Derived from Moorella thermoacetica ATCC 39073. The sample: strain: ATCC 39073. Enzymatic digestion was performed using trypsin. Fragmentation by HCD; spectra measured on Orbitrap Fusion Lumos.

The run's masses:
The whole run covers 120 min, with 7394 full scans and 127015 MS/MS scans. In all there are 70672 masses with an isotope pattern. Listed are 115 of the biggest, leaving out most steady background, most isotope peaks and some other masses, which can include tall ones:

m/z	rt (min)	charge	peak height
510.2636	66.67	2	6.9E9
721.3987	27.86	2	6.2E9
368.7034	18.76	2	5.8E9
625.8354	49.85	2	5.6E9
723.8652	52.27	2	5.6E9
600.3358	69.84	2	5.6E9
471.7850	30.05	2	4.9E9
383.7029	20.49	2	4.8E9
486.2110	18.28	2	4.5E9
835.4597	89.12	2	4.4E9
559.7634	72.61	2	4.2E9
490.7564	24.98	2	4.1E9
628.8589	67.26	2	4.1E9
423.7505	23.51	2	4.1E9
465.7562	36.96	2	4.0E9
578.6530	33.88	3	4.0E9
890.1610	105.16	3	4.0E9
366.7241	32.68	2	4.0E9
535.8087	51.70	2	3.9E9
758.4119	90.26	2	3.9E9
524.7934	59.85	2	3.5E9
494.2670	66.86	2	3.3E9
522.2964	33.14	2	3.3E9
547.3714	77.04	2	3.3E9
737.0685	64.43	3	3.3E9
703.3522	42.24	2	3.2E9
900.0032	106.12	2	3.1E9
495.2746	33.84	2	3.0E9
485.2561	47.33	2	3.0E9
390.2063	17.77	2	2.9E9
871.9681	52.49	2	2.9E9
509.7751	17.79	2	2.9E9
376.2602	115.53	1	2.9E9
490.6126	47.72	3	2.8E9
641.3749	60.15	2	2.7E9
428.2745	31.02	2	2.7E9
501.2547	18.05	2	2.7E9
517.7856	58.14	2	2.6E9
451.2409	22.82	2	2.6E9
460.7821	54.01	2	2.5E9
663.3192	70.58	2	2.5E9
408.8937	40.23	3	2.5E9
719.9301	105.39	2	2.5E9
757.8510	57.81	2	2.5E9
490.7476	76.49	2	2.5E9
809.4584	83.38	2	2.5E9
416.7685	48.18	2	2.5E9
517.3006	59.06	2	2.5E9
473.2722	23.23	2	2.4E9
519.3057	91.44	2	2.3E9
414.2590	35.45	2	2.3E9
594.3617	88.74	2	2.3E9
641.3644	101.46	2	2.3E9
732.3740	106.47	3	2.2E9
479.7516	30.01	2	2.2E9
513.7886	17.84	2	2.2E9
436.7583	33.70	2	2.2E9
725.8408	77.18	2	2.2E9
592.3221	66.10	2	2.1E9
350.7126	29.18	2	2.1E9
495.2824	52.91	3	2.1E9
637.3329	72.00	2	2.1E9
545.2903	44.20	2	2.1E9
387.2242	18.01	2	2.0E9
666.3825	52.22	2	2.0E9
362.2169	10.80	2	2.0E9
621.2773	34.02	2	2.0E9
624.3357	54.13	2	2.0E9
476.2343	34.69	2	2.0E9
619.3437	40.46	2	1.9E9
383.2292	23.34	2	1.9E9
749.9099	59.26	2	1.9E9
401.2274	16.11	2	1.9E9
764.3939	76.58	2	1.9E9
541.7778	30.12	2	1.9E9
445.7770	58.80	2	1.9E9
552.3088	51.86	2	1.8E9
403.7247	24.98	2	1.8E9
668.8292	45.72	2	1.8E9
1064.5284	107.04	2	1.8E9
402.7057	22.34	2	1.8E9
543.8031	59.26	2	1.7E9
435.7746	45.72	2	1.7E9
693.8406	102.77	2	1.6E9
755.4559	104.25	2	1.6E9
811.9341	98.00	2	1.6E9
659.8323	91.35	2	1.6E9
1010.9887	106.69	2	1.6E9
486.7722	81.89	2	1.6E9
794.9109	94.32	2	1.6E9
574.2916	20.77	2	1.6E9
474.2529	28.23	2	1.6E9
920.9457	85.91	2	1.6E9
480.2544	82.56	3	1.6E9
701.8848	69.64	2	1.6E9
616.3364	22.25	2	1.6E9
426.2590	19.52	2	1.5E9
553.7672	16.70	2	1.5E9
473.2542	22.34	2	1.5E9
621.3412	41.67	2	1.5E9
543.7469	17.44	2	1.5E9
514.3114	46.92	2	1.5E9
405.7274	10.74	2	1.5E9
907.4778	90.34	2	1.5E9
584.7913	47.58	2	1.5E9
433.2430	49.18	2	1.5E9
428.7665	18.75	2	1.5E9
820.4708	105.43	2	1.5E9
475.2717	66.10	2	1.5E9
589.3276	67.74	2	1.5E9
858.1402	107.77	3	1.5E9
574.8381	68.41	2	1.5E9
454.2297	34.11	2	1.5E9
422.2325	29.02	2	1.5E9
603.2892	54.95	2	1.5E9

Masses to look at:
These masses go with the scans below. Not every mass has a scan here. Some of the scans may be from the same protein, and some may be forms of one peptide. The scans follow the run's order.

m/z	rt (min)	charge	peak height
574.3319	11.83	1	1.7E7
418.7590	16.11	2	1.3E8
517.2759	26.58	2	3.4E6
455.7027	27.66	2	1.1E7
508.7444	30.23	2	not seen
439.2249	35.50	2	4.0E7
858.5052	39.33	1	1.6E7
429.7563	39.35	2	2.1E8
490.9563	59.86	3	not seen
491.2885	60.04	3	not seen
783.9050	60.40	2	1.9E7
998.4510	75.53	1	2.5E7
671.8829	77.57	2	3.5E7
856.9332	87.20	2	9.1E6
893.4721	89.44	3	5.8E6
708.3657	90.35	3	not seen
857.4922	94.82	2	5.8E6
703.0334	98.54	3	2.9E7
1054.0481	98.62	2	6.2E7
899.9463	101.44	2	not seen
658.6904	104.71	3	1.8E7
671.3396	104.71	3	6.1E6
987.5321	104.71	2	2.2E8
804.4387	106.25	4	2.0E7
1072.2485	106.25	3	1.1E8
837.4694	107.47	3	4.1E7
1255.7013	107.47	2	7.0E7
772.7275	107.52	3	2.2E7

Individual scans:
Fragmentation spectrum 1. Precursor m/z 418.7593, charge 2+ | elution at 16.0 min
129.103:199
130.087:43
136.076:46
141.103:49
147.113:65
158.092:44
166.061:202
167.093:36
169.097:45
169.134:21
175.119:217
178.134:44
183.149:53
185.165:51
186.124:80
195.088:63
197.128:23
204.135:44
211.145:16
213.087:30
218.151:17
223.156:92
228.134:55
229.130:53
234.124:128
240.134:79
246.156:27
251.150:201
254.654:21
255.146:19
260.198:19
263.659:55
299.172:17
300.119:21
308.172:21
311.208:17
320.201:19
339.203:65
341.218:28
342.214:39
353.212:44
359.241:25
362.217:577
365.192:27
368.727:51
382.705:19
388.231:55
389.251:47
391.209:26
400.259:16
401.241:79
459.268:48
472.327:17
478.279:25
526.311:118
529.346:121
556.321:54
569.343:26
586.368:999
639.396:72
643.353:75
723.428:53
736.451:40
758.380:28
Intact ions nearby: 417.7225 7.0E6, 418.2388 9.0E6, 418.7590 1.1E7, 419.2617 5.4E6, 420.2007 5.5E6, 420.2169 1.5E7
Assignments: 175.119 y1, 246.156 y2, 359.241 y3, 472.327 y4, 529.346 y5, 586.368 y6, 723.428 y7, 362.217 y7++, 251.150 b2, 308.172 b3, 365.192 b4, 478.279 b5, 158.092 y1-NH3, 229.130 y2-NH3, 342.214 y3-NH3, 569.343 y6-NH3, 223.156 a2, 167.093 internal-HG-CO, 195.088 internal-HG, 228.134 internal-GGI, 341.218 internal-GGIL
Likeliest peptide: IHGGILAR 99%

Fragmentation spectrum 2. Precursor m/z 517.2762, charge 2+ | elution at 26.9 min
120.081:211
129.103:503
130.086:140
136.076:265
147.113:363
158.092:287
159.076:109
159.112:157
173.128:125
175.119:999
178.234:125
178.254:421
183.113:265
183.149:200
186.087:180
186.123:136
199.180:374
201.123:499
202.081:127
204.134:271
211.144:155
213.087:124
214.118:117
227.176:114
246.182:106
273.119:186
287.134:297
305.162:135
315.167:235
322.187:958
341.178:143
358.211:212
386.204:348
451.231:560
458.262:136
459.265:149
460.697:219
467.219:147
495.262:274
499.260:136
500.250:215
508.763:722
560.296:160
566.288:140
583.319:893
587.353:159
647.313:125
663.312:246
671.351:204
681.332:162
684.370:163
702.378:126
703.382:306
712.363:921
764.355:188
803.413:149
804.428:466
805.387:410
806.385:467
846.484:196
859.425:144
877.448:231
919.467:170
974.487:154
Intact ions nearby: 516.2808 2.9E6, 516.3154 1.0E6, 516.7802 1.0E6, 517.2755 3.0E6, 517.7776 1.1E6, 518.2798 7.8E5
Assignments: 175.119 y1, 322.187 y2, 451.231 y3, 663.312 y5, 764.355 y6, 877.448 y7, 583.319 b5, 712.363 b6, 859.425 b7, 158.092 y1-NH3, 305.162 y2-NH3, 566.288 b5-NH3, 684.370 a6, 508.763 prec-NH3++, 120.081 imm(F)
Likeliest peptide: RLTPDEFR 99%

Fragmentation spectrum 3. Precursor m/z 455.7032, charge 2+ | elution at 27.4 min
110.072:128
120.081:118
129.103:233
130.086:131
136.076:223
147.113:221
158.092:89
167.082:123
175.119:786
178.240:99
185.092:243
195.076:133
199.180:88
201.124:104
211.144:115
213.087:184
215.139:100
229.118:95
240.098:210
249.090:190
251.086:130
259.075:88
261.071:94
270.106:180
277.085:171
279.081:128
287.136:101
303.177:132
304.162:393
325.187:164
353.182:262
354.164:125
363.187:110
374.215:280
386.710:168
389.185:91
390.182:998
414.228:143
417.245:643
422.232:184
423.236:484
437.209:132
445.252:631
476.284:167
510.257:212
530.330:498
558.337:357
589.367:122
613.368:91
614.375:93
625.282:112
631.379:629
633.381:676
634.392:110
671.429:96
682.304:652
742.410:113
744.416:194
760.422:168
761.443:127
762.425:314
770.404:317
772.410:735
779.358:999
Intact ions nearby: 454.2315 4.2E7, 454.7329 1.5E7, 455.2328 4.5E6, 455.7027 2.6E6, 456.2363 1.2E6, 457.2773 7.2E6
Assignments: 147.113 y1, 363.187 y3, 510.257 y4, 625.282 y5, 682.304 y6, 779.358 y7, 390.182 y7++, 129.103 y1-H2O, 130.086 y1-NH3, 270.106 internal-PGD, 120.081 imm(F)
Likeliest peptide: MPGDFSEK 99%
Probably mixed in: M(+15.99)ETLLER/2 at m/z 454.23, with 175.119 y1, 277.085 b2, 304.162 y2, 417.245 y3, 530.330 y4, 631.379 y5, 760.422 y6

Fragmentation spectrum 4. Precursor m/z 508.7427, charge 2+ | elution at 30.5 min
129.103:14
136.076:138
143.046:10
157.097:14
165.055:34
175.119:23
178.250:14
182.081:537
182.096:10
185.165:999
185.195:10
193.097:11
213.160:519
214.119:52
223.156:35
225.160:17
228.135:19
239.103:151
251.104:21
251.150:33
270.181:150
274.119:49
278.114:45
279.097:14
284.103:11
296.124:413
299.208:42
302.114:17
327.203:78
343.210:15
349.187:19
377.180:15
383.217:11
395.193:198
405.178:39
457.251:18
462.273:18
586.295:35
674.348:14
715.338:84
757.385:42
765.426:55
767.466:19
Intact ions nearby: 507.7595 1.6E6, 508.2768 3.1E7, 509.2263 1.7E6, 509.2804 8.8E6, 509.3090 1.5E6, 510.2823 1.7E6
Assignments: 175.119 y1, 757.385 y7
Likeliest peptide: MQPEDLAGR 85% / other 15%
Probably mixed in: DWEENPAR/2 at m/z 508.72, with 302.114 b2, 343.210 y3, 457.251 y4, 586.295 y5, 715.338 y6

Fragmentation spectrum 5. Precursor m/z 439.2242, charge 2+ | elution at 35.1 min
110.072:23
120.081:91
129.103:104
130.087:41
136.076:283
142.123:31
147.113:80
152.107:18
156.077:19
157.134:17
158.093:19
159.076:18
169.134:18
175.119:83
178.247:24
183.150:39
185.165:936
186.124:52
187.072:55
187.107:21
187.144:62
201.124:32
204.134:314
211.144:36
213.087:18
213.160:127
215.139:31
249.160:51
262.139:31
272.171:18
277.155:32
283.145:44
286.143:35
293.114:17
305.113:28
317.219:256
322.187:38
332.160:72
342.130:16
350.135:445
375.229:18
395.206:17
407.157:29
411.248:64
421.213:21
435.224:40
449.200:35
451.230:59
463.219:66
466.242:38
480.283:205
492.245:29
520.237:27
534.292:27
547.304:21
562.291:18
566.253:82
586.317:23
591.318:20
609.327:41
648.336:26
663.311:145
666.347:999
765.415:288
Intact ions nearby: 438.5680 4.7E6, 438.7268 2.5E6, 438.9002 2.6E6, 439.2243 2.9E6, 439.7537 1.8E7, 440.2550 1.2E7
Relative to scan 2, the neutral mass is about 156.10 Da lighter. The peaks in common include that scan's y1, y2, y3 and y5.
Assignments: 175.119 y1, 322.187 y2, 451.230 y3, 566.253 y4, 663.311 y5, 332.160 y5++, 215.139 b2, 158.093 y1-NH3, 187.144 a2, 120.081 imm(F)
Likeliest peptide: LTPDEFR 90%

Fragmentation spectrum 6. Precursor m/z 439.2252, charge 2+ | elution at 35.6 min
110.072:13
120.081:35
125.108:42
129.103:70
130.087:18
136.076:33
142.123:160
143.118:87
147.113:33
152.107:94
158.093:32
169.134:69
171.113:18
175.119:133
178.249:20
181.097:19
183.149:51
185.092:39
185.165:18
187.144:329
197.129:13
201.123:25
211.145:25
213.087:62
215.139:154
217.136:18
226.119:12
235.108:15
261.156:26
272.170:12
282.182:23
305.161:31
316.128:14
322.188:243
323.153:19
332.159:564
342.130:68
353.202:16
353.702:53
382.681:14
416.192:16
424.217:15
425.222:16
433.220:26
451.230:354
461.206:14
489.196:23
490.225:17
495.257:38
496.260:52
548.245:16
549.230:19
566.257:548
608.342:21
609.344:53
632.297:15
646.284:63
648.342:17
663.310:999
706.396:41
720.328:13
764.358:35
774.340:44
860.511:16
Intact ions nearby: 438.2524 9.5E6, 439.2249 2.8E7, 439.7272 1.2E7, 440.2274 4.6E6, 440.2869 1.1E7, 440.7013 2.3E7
Same precursor as scan 5 and at about the same time. The peaks in common include scan 5's b2, y1, y2, y3, y4, y5 and y5++.
Assignments: 175.119 y1, 322.188 y2, 451.230 y3, 566.257 y4, 663.310 y5, 332.159 y5++, 764.358 y6, 382.681 y6++, 215.139 b2, 158.093 y1-NH3, 305.161 y2-NH3, 433.220 y3-H2O, 548.245 y4-H2O, 549.230 y4-NH3, 646.284 y5-NH3, 323.153 y5-H2O++, 197.129 b2-H2O, 187.144 a2, 185.092 internal-PD-CO, 213.087 internal-PD, 342.130 internal-PDE, 489.196 internal-PDEF, 120.081 imm(F)
Likeliest peptide: LTPDEFR 99%

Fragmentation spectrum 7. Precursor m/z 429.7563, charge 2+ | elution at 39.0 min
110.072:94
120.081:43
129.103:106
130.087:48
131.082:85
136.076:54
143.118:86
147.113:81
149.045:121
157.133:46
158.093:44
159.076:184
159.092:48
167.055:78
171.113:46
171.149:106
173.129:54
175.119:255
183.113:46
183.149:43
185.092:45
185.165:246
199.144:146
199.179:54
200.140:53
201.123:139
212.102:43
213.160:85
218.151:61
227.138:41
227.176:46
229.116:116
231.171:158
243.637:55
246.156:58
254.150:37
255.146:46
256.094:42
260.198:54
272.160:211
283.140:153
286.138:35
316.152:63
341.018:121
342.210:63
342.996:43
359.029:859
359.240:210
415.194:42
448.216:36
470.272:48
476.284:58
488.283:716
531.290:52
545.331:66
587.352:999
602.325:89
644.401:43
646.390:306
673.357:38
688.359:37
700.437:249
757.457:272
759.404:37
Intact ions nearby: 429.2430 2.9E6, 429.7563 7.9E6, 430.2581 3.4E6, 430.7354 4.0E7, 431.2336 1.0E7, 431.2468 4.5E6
Assignments: 175.119 y1, 246.156 y2, 359.240 y3, 488.283 y4, 587.352 y5, 700.437 y6, 757.457 y7, 159.076 b2, 272.160 b3, 158.093 y1-NH3, 342.210 y3-NH3, 470.272 y4-H2O, 254.150 b3-H2O, 131.082 a2, 143.118 internal-GL-CO, 171.113 internal-GL, 185.165 internal-LV-CO, 201.123 internal-VE-CO, 213.160 internal-LV, 229.116 internal-VE
Likeliest peptide: TGLVELAR 99%

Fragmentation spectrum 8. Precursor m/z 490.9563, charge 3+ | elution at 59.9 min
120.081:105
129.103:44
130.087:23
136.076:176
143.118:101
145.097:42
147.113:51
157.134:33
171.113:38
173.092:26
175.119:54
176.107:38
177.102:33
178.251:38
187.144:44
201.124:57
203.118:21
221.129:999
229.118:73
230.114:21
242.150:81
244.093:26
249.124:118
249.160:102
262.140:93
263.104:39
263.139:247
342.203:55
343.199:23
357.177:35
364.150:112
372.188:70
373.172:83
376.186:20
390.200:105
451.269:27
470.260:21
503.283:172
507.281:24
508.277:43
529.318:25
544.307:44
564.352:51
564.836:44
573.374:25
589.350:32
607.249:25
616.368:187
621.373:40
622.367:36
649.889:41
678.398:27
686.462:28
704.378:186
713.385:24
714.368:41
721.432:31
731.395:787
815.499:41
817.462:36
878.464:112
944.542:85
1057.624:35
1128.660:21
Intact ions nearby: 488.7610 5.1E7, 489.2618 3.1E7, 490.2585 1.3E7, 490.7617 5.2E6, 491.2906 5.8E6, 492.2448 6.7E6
Assignments: 147.113 y1, 573.374 y5, 686.462 y6, 815.499 y7, 944.542 y8, 1057.624 y9, 529.318 y9++, 1128.660 y10, 564.836 y10++, 621.373 y11++, 649.889 y12++, 173.092 b2, 230.114 b3, 343.199 b4, 129.103 y1-H2O, 130.087 y1-NH3, 145.097 a2
Likeliest peptide: ATGLALEEINALKK 90%
Probably mixed in: TFDLLQDK/2 at m/z 490.26, with 249.124 b2, 262.140 y2, 364.150 b3, 390.200 y3, 503.283 y4, 616.368 y5, 731.395 y6, 878.464 y7

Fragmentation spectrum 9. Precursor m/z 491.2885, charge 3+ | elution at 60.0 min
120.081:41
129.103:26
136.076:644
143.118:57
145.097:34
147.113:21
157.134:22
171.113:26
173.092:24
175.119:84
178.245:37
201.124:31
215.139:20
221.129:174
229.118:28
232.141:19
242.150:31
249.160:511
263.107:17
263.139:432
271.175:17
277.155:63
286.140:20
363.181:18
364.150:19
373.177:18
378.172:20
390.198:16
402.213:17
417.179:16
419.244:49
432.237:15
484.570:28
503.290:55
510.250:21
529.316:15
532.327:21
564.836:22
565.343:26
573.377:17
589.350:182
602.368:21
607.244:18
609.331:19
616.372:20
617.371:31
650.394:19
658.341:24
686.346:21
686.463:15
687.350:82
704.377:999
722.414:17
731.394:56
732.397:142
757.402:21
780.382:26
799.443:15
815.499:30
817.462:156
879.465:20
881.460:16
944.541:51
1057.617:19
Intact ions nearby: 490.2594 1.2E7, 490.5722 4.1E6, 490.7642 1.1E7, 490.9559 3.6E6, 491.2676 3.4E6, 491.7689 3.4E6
Assignments: 147.113 y1, 573.377 y5, 686.463 y6, 815.499 y7, 944.541 y8, 1057.617 y9, 529.316 y9++, 564.836 y10++, 173.092 b2, 129.103 y1-H2O, 145.097 a2, 565.343 y10++ 13C
Likeliest peptide: ATGLALEEINALKK at M+1 90%

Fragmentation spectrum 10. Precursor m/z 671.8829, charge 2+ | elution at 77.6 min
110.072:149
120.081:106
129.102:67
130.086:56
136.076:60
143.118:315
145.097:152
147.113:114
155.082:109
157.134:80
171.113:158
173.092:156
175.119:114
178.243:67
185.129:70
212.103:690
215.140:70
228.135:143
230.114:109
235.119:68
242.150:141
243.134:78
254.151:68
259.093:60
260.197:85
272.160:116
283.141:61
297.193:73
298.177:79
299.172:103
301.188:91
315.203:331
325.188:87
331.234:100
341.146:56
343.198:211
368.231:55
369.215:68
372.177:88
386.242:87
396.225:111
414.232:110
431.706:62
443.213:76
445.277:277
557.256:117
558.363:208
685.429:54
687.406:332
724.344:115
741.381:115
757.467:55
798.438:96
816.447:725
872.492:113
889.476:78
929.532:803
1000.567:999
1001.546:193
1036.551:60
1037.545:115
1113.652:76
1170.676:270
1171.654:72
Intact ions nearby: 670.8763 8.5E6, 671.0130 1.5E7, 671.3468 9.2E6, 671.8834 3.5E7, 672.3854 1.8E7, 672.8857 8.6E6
Relative to scan 8, this peptide measures about 128.10 Da lighter. Recurring here: that scan's b2, b3, b4 and y1. Shifted by that mass: that scan's y5 to 445.277 (y4 here), y6 to 558.363 (y5 here), y7 to 687.406 (y6 here), y8 to 816.447 (y7 here), y9 to 929.532 (y8 here).
Assignments: 147.113 y1, 260.197 y2, 331.234 y3, 445.277 y4, 558.363 y5, 687.406 y6, 816.447 y7, 929.532 y8, 1000.567 y9, 1113.652 y10, 1170.676 y11, 173.092 b2, 230.114 b3, 343.198 b4, 414.232 b5, 129.102 y1-H2O, 130.086 y1-NH3, 798.438 y7-H2O, 155.082 b2-H2O, 212.103 b3-H2O, 325.188 b4-H2O, 396.225 b5-H2O, 145.097 a2, 315.203 a4, 386.242 a5, 143.118 internal-GL-CO, 157.134 internal-LA-CO, 171.113 internal-GL, 185.129 internal-LA, 215.140 internal-LE-CO, 228.135 internal-IN, 242.150 internal-GLA, 243.134 internal-LE, 254.151 internal-TGL-H2O, 259.093 internal-EE, 272.160 internal-TGL, 299.172 internal-INA, 372.177 internal-LEE, 443.213 internal-ALEE
Likeliest peptide: ATGLALEEINALK 99%

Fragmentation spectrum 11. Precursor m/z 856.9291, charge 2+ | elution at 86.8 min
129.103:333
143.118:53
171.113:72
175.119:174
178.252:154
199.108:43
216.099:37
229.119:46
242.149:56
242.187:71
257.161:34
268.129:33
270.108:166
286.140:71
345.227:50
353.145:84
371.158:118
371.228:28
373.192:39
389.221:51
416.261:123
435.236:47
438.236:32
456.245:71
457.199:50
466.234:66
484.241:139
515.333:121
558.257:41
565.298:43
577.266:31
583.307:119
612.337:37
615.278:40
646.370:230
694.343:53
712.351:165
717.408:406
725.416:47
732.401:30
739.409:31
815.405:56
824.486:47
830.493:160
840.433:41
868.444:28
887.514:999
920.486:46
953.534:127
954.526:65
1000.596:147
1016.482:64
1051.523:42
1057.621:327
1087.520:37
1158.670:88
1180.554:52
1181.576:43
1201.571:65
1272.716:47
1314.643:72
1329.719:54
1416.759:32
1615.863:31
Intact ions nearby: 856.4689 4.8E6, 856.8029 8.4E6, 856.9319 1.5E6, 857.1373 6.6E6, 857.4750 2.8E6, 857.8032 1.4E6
Assignments: 175.119 y1, 815.405 y6, 1016.482 y8, 1087.520 y9, 1201.571 y10, 1314.643 y11, 229.119 b2, 286.140 b3, 268.129 b3-H2O
Likeliest peptide: IDGILNASNPWEVER 90%
Probably mixed in: LKPGDTIVEPTSGNTGIGLAMVAAVR/3 at m/z 856.47, with 242.187 b2, 345.227 y3, 416.261 y4, 515.333 y5, 612.337 b6, 646.370 y6, 717.408 y7, 725.416 b7, 824.486 b8, 830.493 y8, 887.514 y9, 953.534 b9, 1000.596 y10, 1057.621 y11, 1158.670 y12, 1272.716 y13, 1416.759 y15

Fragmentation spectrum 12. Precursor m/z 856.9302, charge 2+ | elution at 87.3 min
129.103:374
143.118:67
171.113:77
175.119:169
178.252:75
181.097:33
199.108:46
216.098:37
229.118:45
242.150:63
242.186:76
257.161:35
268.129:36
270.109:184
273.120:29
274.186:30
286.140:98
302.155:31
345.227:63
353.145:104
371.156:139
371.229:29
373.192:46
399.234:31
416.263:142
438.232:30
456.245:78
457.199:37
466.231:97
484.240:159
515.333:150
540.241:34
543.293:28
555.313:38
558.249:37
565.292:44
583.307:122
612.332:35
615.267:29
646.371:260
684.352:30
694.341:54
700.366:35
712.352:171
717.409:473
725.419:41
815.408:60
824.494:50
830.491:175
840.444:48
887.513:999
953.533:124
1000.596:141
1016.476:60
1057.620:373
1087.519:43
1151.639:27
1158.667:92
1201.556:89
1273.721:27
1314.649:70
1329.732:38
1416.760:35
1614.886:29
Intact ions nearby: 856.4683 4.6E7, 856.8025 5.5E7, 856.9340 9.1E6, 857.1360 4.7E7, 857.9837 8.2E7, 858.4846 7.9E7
Same precursor as scan 11. Shared peaks include that scan's b2, b3, y1, y6, y8, y9, y10 and y11.
Assignments: 175.119 y1, 815.408 y6, 1016.476 y8, 1087.519 y9, 1201.556 y10, 1314.649 y11, 229.118 b2, 286.140 b3, 268.129 b3-H2O
Likeliest peptide: IDGILNASNPWEVER 90%
Probably mixed in: LKPGDTIVEPTSGNTGIGLAMVAAVR/3 at m/z 856.47, with 242.186 b2, 274.186 y2, 345.227 y3, 416.263 y4, 515.333 y5, 612.332 b6, 646.371 y6, 717.409 y7, 725.419 b7, 824.494 b8, 830.491 y8, 887.513 y9, 953.533 b9, 1000.596 y10, 1057.620 y11, 1151.639 b11, 1158.667 y12, 1329.732 y14, 1416.760 y15

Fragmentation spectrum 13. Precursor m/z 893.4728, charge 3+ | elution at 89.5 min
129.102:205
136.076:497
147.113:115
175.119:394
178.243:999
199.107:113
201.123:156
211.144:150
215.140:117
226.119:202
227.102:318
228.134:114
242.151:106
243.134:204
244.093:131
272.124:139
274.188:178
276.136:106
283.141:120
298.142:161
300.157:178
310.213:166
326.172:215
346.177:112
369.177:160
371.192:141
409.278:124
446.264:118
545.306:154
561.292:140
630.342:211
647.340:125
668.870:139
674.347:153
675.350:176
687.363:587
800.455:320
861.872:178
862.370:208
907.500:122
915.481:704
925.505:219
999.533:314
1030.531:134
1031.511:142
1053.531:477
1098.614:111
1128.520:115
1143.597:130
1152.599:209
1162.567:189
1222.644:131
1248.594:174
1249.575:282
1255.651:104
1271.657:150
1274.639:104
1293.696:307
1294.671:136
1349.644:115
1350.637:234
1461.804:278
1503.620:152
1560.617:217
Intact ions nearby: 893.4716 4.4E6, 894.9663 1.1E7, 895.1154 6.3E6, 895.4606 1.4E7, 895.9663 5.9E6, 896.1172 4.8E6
Assignments: 175.119 y1, 274.188 y2, 630.342 y6, 687.363 y7, 800.455 y8, 915.481 y9, 1271.657 y12, 925.505 b9, 1222.644 b12, 1293.696 b13, 647.340 b13++, 326.172 b3-H2O, 907.500 b9-H2O, 226.119 internal-GPA, 228.134 internal-IGG, 272.124 internal-AEA, 283.141 internal-GGPA, 298.142 internal-PAE, 369.177 internal-PAEA
Likeliest peptide: ETIARPGVTPAEAIENIDIGGPAMVR at M+1 90%

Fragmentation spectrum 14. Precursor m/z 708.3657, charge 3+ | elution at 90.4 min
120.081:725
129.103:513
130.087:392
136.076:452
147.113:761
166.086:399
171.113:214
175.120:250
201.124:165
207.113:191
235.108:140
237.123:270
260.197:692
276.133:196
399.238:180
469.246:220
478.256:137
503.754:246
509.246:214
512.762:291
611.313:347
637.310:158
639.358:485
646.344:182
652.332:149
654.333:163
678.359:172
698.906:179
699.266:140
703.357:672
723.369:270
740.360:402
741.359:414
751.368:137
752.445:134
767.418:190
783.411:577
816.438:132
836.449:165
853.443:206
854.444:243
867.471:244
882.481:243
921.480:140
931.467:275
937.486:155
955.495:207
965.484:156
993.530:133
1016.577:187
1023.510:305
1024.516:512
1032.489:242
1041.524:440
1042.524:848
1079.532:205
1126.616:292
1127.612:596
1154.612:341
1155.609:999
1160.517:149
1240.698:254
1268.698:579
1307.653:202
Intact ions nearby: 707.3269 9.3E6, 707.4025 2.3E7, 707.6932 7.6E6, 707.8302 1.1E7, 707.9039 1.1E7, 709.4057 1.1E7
Assignments: 175.120 y1, 646.344 y6, 703.357 y7, 816.438 y8, 931.467 y9, 652.332 b7, 723.369 b8, 836.449 b9, 1079.532 b11, 1307.653 b13, 639.358 y7-CH4SO, 752.445 y8-CH4SO, 867.471 y9-CH4SO
Likeliest peptide: PGVTPAEAIENIDIGGPAM(+15.99)VR 90%

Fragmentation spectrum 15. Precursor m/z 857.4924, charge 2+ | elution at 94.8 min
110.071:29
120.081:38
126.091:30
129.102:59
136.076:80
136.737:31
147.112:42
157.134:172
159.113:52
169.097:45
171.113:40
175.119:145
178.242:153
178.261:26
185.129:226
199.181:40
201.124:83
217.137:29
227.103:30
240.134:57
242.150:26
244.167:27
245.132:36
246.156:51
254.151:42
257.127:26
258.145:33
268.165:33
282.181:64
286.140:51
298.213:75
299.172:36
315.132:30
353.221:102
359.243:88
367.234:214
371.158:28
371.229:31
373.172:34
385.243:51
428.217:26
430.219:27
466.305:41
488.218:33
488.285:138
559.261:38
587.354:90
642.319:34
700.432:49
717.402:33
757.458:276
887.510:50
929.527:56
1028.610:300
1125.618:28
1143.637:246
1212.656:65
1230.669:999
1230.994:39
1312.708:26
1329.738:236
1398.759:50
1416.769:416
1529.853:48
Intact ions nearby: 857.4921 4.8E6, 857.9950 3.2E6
Compared with scan 7, this peptide measures about 855.47 Da heavier. Recurring here: scan 7's y1, y2, y3, y4, y5, y6 and y7.
Assignments: 175.119 y1, 246.156 y2, 359.243 y3, 488.285 y4, 587.354 y5, 700.432 y6, 757.458 y7, 1028.610 y9, 1143.637 y10, 1230.669 y11, 1329.738 y12, 1416.769 y13, 1529.853 y14, 185.129 b2, 298.213 b3, 385.243 b4, 1125.618 y10-H2O, 1212.656 y11-H2O, 1312.708 y12-NH3, 1398.759 y13-H2O, 367.234 b4-H2O, 466.305 b5-H2O, 157.134 a2, 171.113 internal-GL, 201.124 internal-IS, 258.145 internal-DK(+42.01)-CO, 286.140 internal-DK(+42.01), 371.229 internal-TGLV, 373.172 internal-SDK(+42.01), 126.091 imm(K(ac)-NH3)
Likeliest peptide: ALISVSDK(+42.01)TGLVELAR 90%

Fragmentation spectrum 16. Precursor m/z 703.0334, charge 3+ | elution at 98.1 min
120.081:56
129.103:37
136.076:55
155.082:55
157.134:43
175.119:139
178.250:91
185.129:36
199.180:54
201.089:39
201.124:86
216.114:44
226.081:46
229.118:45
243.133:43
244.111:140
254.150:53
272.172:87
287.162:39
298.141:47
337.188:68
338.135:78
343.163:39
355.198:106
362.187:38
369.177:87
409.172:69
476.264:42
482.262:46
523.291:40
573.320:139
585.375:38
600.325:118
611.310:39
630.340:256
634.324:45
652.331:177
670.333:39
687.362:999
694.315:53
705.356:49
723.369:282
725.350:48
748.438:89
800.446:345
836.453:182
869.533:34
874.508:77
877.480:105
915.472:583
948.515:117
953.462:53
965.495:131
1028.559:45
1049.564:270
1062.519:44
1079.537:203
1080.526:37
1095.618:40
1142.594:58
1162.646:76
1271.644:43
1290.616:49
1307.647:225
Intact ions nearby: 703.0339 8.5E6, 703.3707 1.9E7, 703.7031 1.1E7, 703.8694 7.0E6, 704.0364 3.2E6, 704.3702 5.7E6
Compared with scan 14, the neutral mass is about 16.00 Da lighter. Shared peaks include scan 14's b7, b8, b9, b11, b13 and y1. Shifted by that mass: that scan's y6 to 630.340, y7 to 687.362, y8 to 800.446, y9 to 915.472.
Assignments: 175.119 y1, 476.264 y4, 573.320 y5, 287.162 y5++, 630.340 y6, 687.362 y7, 800.446 y8, 915.472 y9, 1028.559 y10, 1142.594 y11, 1271.644 y12, 155.082 b2, 254.150 b3, 355.198 b4, 523.291 b6, 652.331 b7, 723.369 b8, 836.453 b9, 965.495 b10, 1079.537 b11, 1307.647 b13, 670.333 y7-NH3, 337.188 b4-H2O, 634.324 b7-H2O, 705.356 b8-H2O, 1062.519 b11-NH3, 1290.616 b13-NH3, 157.134 internal-AI-CO, 185.129 internal-AI, 201.089 internal-AE, 201.124 internal-VT, 229.118 internal-ID, 243.133 internal-IE, 298.141 internal-PAE, 343.163 internal-NID, 369.177 internal-PAEA, 482.262 internal-PAEAI
Likeliest peptide: PGVTPAEAIENIDIGGPAMVR 99%

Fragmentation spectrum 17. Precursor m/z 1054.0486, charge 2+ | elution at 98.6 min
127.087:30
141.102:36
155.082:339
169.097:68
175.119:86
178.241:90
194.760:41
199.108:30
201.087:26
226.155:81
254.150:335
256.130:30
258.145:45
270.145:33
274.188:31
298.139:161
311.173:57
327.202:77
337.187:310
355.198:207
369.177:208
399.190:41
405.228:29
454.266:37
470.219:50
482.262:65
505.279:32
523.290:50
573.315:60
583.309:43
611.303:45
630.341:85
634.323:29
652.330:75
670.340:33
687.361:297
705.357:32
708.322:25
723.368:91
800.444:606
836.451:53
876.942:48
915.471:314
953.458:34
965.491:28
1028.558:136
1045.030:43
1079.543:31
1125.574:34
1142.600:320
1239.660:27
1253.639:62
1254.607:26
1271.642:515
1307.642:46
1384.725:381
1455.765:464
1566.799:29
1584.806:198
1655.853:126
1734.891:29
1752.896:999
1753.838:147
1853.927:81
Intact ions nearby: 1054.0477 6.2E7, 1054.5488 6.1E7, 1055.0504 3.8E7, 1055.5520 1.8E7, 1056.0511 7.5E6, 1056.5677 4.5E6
Same neutral mass as scan 16, in a different charge state. The peaks in common include scan 16's y5, y6, y7, y8, y9, y10, y11 and y12.
Assignments: 175.119 y1, 274.188 y2, 405.228 y3, 573.315 y5, 630.341 y6, 687.361 y7, 800.444 y8, 915.471 y9, 1028.558 y10, 1142.600 y11, 1271.642 y12, 1384.725 y13, 1455.765 y14, 1584.806 y15, 1655.853 y16, 1752.896 y17, 1853.927 y18, 155.082 b2, 254.150 b3, 355.198 b4, 523.290 b6, 652.330 b7, 723.368 b8, 836.451 b9, 965.491 b10, 1079.543 b11, 1307.642 b13, 670.340 y7-NH3, 1125.574 y11-NH3, 1253.639 y12-H2O, 1254.607 y12-NH3, 1566.799 y15-H2O, 1734.891 y17-H2O, 337.187 b4-H2O, 505.279 b6-H2O, 634.323 b7-H2O, 705.357 b8-H2O, 127.087 a2, 226.155 a3, 327.202 a4, 141.102 internal-PA-CO, 169.097 internal-PA, 199.108 internal-TP, 201.087 internal-AE, 258.145 internal-GVT, 270.145 internal-TPA, 298.139 internal-PAE, 369.177 internal-PAEA, 399.190 internal-TPAE, 482.262 internal-PAEAI, 611.303 internal-PAEAIE
Likeliest peptide: PGVTPAEAIENIDIGGPAMVR 99%

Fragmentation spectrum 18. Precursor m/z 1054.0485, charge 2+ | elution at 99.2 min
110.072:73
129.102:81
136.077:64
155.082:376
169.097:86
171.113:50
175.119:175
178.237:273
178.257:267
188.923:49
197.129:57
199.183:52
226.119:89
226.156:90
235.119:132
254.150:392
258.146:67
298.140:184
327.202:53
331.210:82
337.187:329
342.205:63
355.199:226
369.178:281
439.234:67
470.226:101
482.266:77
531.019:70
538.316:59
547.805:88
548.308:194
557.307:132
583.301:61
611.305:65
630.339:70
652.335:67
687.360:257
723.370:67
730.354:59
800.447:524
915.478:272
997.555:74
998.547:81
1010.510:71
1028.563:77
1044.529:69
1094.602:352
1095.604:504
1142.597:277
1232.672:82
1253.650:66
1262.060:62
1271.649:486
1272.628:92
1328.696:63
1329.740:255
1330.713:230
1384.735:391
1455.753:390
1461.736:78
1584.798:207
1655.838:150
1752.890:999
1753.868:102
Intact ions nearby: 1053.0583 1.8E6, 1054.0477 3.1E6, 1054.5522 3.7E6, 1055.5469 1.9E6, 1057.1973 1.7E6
The same precursor as scan 17. Shared peaks include that scan's y10, y11, y12, y13, y14, y15, y16 and y17.
Assignments: 175.119 y1, 630.339 y6, 687.360 y7, 800.447 y8, 915.478 y9, 1028.563 y10, 1142.597 y11, 1271.649 y12, 1384.735 y13, 1455.753 y14, 1584.798 y15, 1655.838 y16, 1752.890 y17, 155.082 b2, 254.150 b3, 355.199 b4, 652.335 b7, 723.370 b8, 1253.650 y12-H2O, 337.187 b4-H2O, 226.156 a3, 327.202 a4, 169.097 internal-PA, 171.113 internal-IG, 226.119 internal-GPA, 258.146 internal-GVT, 298.140 internal-PAE, 342.205 internal-IDI, 369.178 internal-PAEA, 611.305 internal-PAEAIE
Likeliest peptide: PGVTPAEAIENIDIGGPAMVR 99%

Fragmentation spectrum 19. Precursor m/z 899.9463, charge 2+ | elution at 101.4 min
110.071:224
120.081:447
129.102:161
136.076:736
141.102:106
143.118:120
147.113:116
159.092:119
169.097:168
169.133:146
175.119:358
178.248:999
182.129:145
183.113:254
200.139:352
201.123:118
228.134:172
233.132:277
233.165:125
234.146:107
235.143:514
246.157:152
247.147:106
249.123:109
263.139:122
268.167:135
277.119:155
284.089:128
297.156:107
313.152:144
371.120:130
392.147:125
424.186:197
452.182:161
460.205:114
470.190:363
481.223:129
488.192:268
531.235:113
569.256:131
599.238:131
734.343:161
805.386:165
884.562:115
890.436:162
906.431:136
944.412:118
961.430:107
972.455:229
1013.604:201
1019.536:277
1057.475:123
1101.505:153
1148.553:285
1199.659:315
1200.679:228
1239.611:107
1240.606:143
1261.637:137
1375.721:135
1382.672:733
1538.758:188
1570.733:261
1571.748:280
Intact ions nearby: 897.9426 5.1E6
Assignments: 175.119 y1, 805.386 y6, 906.431 y7, 1019.536 y8, 1148.553 y9, 1261.637 y10, 1538.758 y12, 424.186 b3, 233.132 a2, 136.076 imm(Y)
Likeliest peptide: M(+15.99)IYNLELTLEEMQR 90%

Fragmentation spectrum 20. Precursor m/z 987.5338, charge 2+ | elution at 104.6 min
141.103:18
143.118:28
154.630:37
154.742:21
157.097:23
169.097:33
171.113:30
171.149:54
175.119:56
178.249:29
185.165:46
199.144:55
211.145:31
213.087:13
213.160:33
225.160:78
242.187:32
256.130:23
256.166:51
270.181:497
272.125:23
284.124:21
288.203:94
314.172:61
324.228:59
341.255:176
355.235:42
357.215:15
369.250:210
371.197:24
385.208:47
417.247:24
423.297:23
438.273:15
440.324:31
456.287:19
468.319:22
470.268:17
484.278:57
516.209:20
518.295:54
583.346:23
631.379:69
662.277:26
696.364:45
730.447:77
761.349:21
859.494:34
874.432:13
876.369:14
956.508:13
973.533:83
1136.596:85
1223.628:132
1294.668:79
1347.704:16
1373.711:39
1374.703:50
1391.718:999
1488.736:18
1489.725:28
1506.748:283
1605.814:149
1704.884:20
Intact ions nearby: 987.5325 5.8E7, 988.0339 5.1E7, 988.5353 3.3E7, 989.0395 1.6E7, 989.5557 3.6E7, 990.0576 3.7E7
Assignments: 175.119 y1, 288.203 y2, 417.247 y3, 518.295 y4, 631.379 y5, 730.447 y6, 859.494 y7, 973.533 y8, 1136.596 y9, 1223.628 y10, 1294.668 y11, 1391.718 y12, 696.364 y12++, 1506.748 y13, 1605.814 y14, 1704.884 y15, 157.097 b2, 270.181 b3, 369.250 b4, 468.319 b5, 583.346 b6, 956.508 y8-NH3, 1373.711 y12-H2O, 1374.703 y12-NH3, 1488.736 y13-H2O, 1489.725 y13-NH3, 242.187 a3, 341.255 a4, 440.324 a5, 141.103 internal-PA-CO, 143.118 internal-GI-CO, 169.097 internal-PA, 171.113 internal-GI, 171.149 internal-VV-CO, 185.165 internal-IV-CO, 199.144 internal-VV, 213.087 internal-DP, 213.160 internal-IV, 256.130 internal-PAS, 284.124 internal-DPA, 314.172 internal-VVD, 662.277 internal-PASYNE
Likeliest peptide: VGIVVDPASYNEVLTELR 99%

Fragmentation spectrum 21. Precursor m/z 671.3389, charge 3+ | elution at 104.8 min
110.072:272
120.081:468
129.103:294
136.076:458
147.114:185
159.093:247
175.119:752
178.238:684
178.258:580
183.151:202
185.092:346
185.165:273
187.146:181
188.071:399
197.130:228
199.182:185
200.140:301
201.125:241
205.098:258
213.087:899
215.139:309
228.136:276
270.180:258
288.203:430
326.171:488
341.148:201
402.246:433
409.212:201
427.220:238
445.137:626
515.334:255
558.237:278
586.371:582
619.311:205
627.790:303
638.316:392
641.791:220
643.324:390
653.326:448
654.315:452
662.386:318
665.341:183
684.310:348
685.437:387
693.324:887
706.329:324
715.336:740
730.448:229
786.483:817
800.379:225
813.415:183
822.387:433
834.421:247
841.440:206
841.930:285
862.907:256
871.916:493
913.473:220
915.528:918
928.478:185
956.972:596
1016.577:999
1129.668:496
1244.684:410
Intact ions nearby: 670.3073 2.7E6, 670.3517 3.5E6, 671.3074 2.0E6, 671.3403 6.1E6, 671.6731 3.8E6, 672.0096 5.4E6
Assignments: 175.119 y1, 288.203 y2, 730.448 y6, 822.387 y14++, 871.916 y15++, 619.311 y16+++, 956.972 y17++, 638.316 y17+++, 270.180 b3, 862.907 y15-H2O++, 129.103 a2, 665.341 prec-H2O+++, 136.076 imm(Y)
Likeliest peptide: VGIVVDPASYNEVLTELR with a calcium ion in place of two protons (+37.947 Da) (unlocalised) 40% / other 60%

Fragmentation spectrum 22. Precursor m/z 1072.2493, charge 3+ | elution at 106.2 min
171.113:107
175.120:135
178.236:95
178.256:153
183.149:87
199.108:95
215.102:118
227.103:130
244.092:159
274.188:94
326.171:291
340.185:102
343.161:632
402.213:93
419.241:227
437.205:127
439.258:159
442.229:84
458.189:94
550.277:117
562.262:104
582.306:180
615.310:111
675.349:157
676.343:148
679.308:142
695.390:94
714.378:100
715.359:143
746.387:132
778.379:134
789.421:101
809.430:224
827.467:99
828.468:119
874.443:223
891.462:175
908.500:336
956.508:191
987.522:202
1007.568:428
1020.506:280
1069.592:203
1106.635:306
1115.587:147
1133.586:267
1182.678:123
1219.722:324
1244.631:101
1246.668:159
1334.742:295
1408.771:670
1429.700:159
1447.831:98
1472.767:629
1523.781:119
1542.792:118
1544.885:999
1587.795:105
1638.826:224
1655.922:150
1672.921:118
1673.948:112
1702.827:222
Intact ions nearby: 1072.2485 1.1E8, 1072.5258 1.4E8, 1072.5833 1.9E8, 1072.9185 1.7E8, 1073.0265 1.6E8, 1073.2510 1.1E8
Assignments: 175.120 y1, 419.241 y3, 582.306 y4, 695.390 y5, 809.430 y6, 908.500 y7, 1007.568 y8, 1106.635 y9, 1219.722 y10, 1334.742 y11, 1447.831 y12, 1544.885 y13, 199.108 b2, 562.262 b5, 675.349 b6, 746.387 b7, 874.443 b8, 987.522 b9, 1115.587 b10, 1244.631 b11, 1429.700 b13, 715.359 b13++, 1542.792 b14, 402.213 y3-NH3, 1655.922 y14-NH3, 828.468 y14-NH3++, 171.113 a2, 227.103 internal-PE, 326.171 internal-PID, 439.258 internal-PIDL, 676.343 internal-PEHLAQ
Likeliest peptide: PTPEHLAQLQEQGIQPIDLVVVNLYPFR 99%

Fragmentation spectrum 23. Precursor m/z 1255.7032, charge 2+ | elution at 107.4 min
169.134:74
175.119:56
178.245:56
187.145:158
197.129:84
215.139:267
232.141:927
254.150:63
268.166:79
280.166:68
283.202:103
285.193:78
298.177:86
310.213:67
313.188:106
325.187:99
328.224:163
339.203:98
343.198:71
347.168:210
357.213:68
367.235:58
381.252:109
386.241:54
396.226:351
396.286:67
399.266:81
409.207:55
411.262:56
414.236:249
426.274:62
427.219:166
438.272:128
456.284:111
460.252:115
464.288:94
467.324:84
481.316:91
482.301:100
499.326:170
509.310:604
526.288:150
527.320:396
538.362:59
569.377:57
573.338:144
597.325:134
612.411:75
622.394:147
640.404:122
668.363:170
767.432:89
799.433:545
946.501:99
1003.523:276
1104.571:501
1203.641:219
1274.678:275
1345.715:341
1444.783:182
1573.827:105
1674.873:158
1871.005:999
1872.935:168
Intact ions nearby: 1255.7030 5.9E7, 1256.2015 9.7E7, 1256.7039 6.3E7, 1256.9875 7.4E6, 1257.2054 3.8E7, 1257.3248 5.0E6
Assignments: 175.119 y1, 232.141 y2, 347.168 y3, 460.252 y4, 573.338 y5, 799.433 y7, 946.501 y8, 1003.523 y9, 1104.571 y10, 1203.641 y11, 1274.678 y12, 1345.715 y13, 1444.783 y14, 1573.827 y15, 1674.873 y16, 1871.005 y18, 215.139 b2, 328.224 b3, 399.266 b4, 527.320 b6, 640.404 b7, 197.129 b2-H2O, 310.213 b3-H2O, 381.252 b4-H2O, 509.310 b6-H2O, 622.394 b7-H2O, 187.145 a2, 499.326 a6, 612.411 a7, 268.166 internal-GLP, 280.166 internal-PVT-H2O, 298.177 internal-PVT, 313.188 internal-IAAG, 339.203 internal-AGLP, 343.198 internal-AAVT, 367.235 internal-GLPV, 411.262 internal-LPVT, 427.219 internal-PVTE, 526.288 internal-PVTEV, 597.325 internal-PVTEVA
Likeliest peptide: TLIAAGLPVTEVAAVTGFPEILDGR 95% / TLIAGALPVTEVAAVTGFPEILDGR 5%

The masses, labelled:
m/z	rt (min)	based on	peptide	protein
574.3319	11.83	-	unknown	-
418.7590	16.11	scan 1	IHGGILAR	purH
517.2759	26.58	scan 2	RLTPDEFR	Transposase (putative) YhgA-like domain-containing protein (Q2RLW6)
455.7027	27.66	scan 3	MPGDFSEK	Transposase (putative) YhgA-like domain-containing protein (Q2RLW6)
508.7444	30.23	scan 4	MQPEDLAGR	Transposase (putative) YhgA-like domain-containing protein (Q2RLW6)
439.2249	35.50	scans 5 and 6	LTPDEFR	Transposase (putative) YhgA-like domain-containing protein (Q2RLW6)
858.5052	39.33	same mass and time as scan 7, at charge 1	TGLVELAR	purH
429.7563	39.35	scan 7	TGLVELAR	purH
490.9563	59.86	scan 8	ATGLALEEINALKK	Transposase (putative) YhgA-like domain-containing protein (Q2RLW6)
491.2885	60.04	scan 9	ATGLALEEINALKK at M+1	Transposase (putative) YhgA-like domain-containing protein (Q2RLW6)
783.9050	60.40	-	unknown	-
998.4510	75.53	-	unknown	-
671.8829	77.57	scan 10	ATGLALEEINALK	Transposase (putative) YhgA-like domain-containing protein (Q2RLW6)
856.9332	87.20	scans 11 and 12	IDGILNASNPWEVER	Transposase (putative) YhgA-like domain-containing protein (Q2RLW6)
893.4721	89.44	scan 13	ETIARPGVTPAEAIENIDIGGPAMVR at M+1	purH
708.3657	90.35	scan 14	PGVTPAEAIENIDIGGPAM(+15.99)VR	purH
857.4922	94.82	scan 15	ALISVSDK(+42.01)TGLVELAR	purH
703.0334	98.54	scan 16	PGVTPAEAIENIDIGGPAMVR	purH
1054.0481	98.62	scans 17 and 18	PGVTPAEAIENIDIGGPAMVR	purH
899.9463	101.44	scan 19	M(+15.99)IYNLELTLEEMQR	Transposase (putative) YhgA-like domain-containing protein (Q2RLW6)
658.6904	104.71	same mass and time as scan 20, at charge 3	VGIVVDPASYNEVLTELR	purH
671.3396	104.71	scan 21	VGIVVDPASYNEVLTELR with a calcium ion in place of two protons (+37.947 Da); the site is not settled (only a guess)	purH, if the peptide is right
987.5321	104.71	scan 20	VGIVVDPASYNEVLTELR	purH
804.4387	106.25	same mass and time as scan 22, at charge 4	PTPEHLAQLQEQGIQPIDLVVVNLYPFR	purH
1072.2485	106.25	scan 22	PTPEHLAQLQEQGIQPIDLVVVNLYPFR	purH
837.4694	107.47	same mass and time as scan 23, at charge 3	TLIAAGLPVTEVAAVTGFPEILDGR	purH
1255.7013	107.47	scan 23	TLIAAGLPVTEVAAVTGFPEILDGR	purH
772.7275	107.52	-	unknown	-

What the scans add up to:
- Scans 1, 7, 13, 14, 15, 16, 17, 18, 20, 22 and 23: 8 peptides of Bifunctional purine biosynthesis protein PurH (purH, Q2RGU9). These scans cover residues 5-20, 38-62, 70-131 and 140-157 of its 513 residues. Scan 21 may belong here too.
- Scans 2, 3, 4, 5, 6, 8, 9, 10, 11, 12 and 19: 8 peptides of Transposase (putative) YhgA-like domain-containing protein (Moth_0238, Q2RLW6). These scans cover residues 197-205, 215-222, 236-272 and 327-340 of its 344 residues.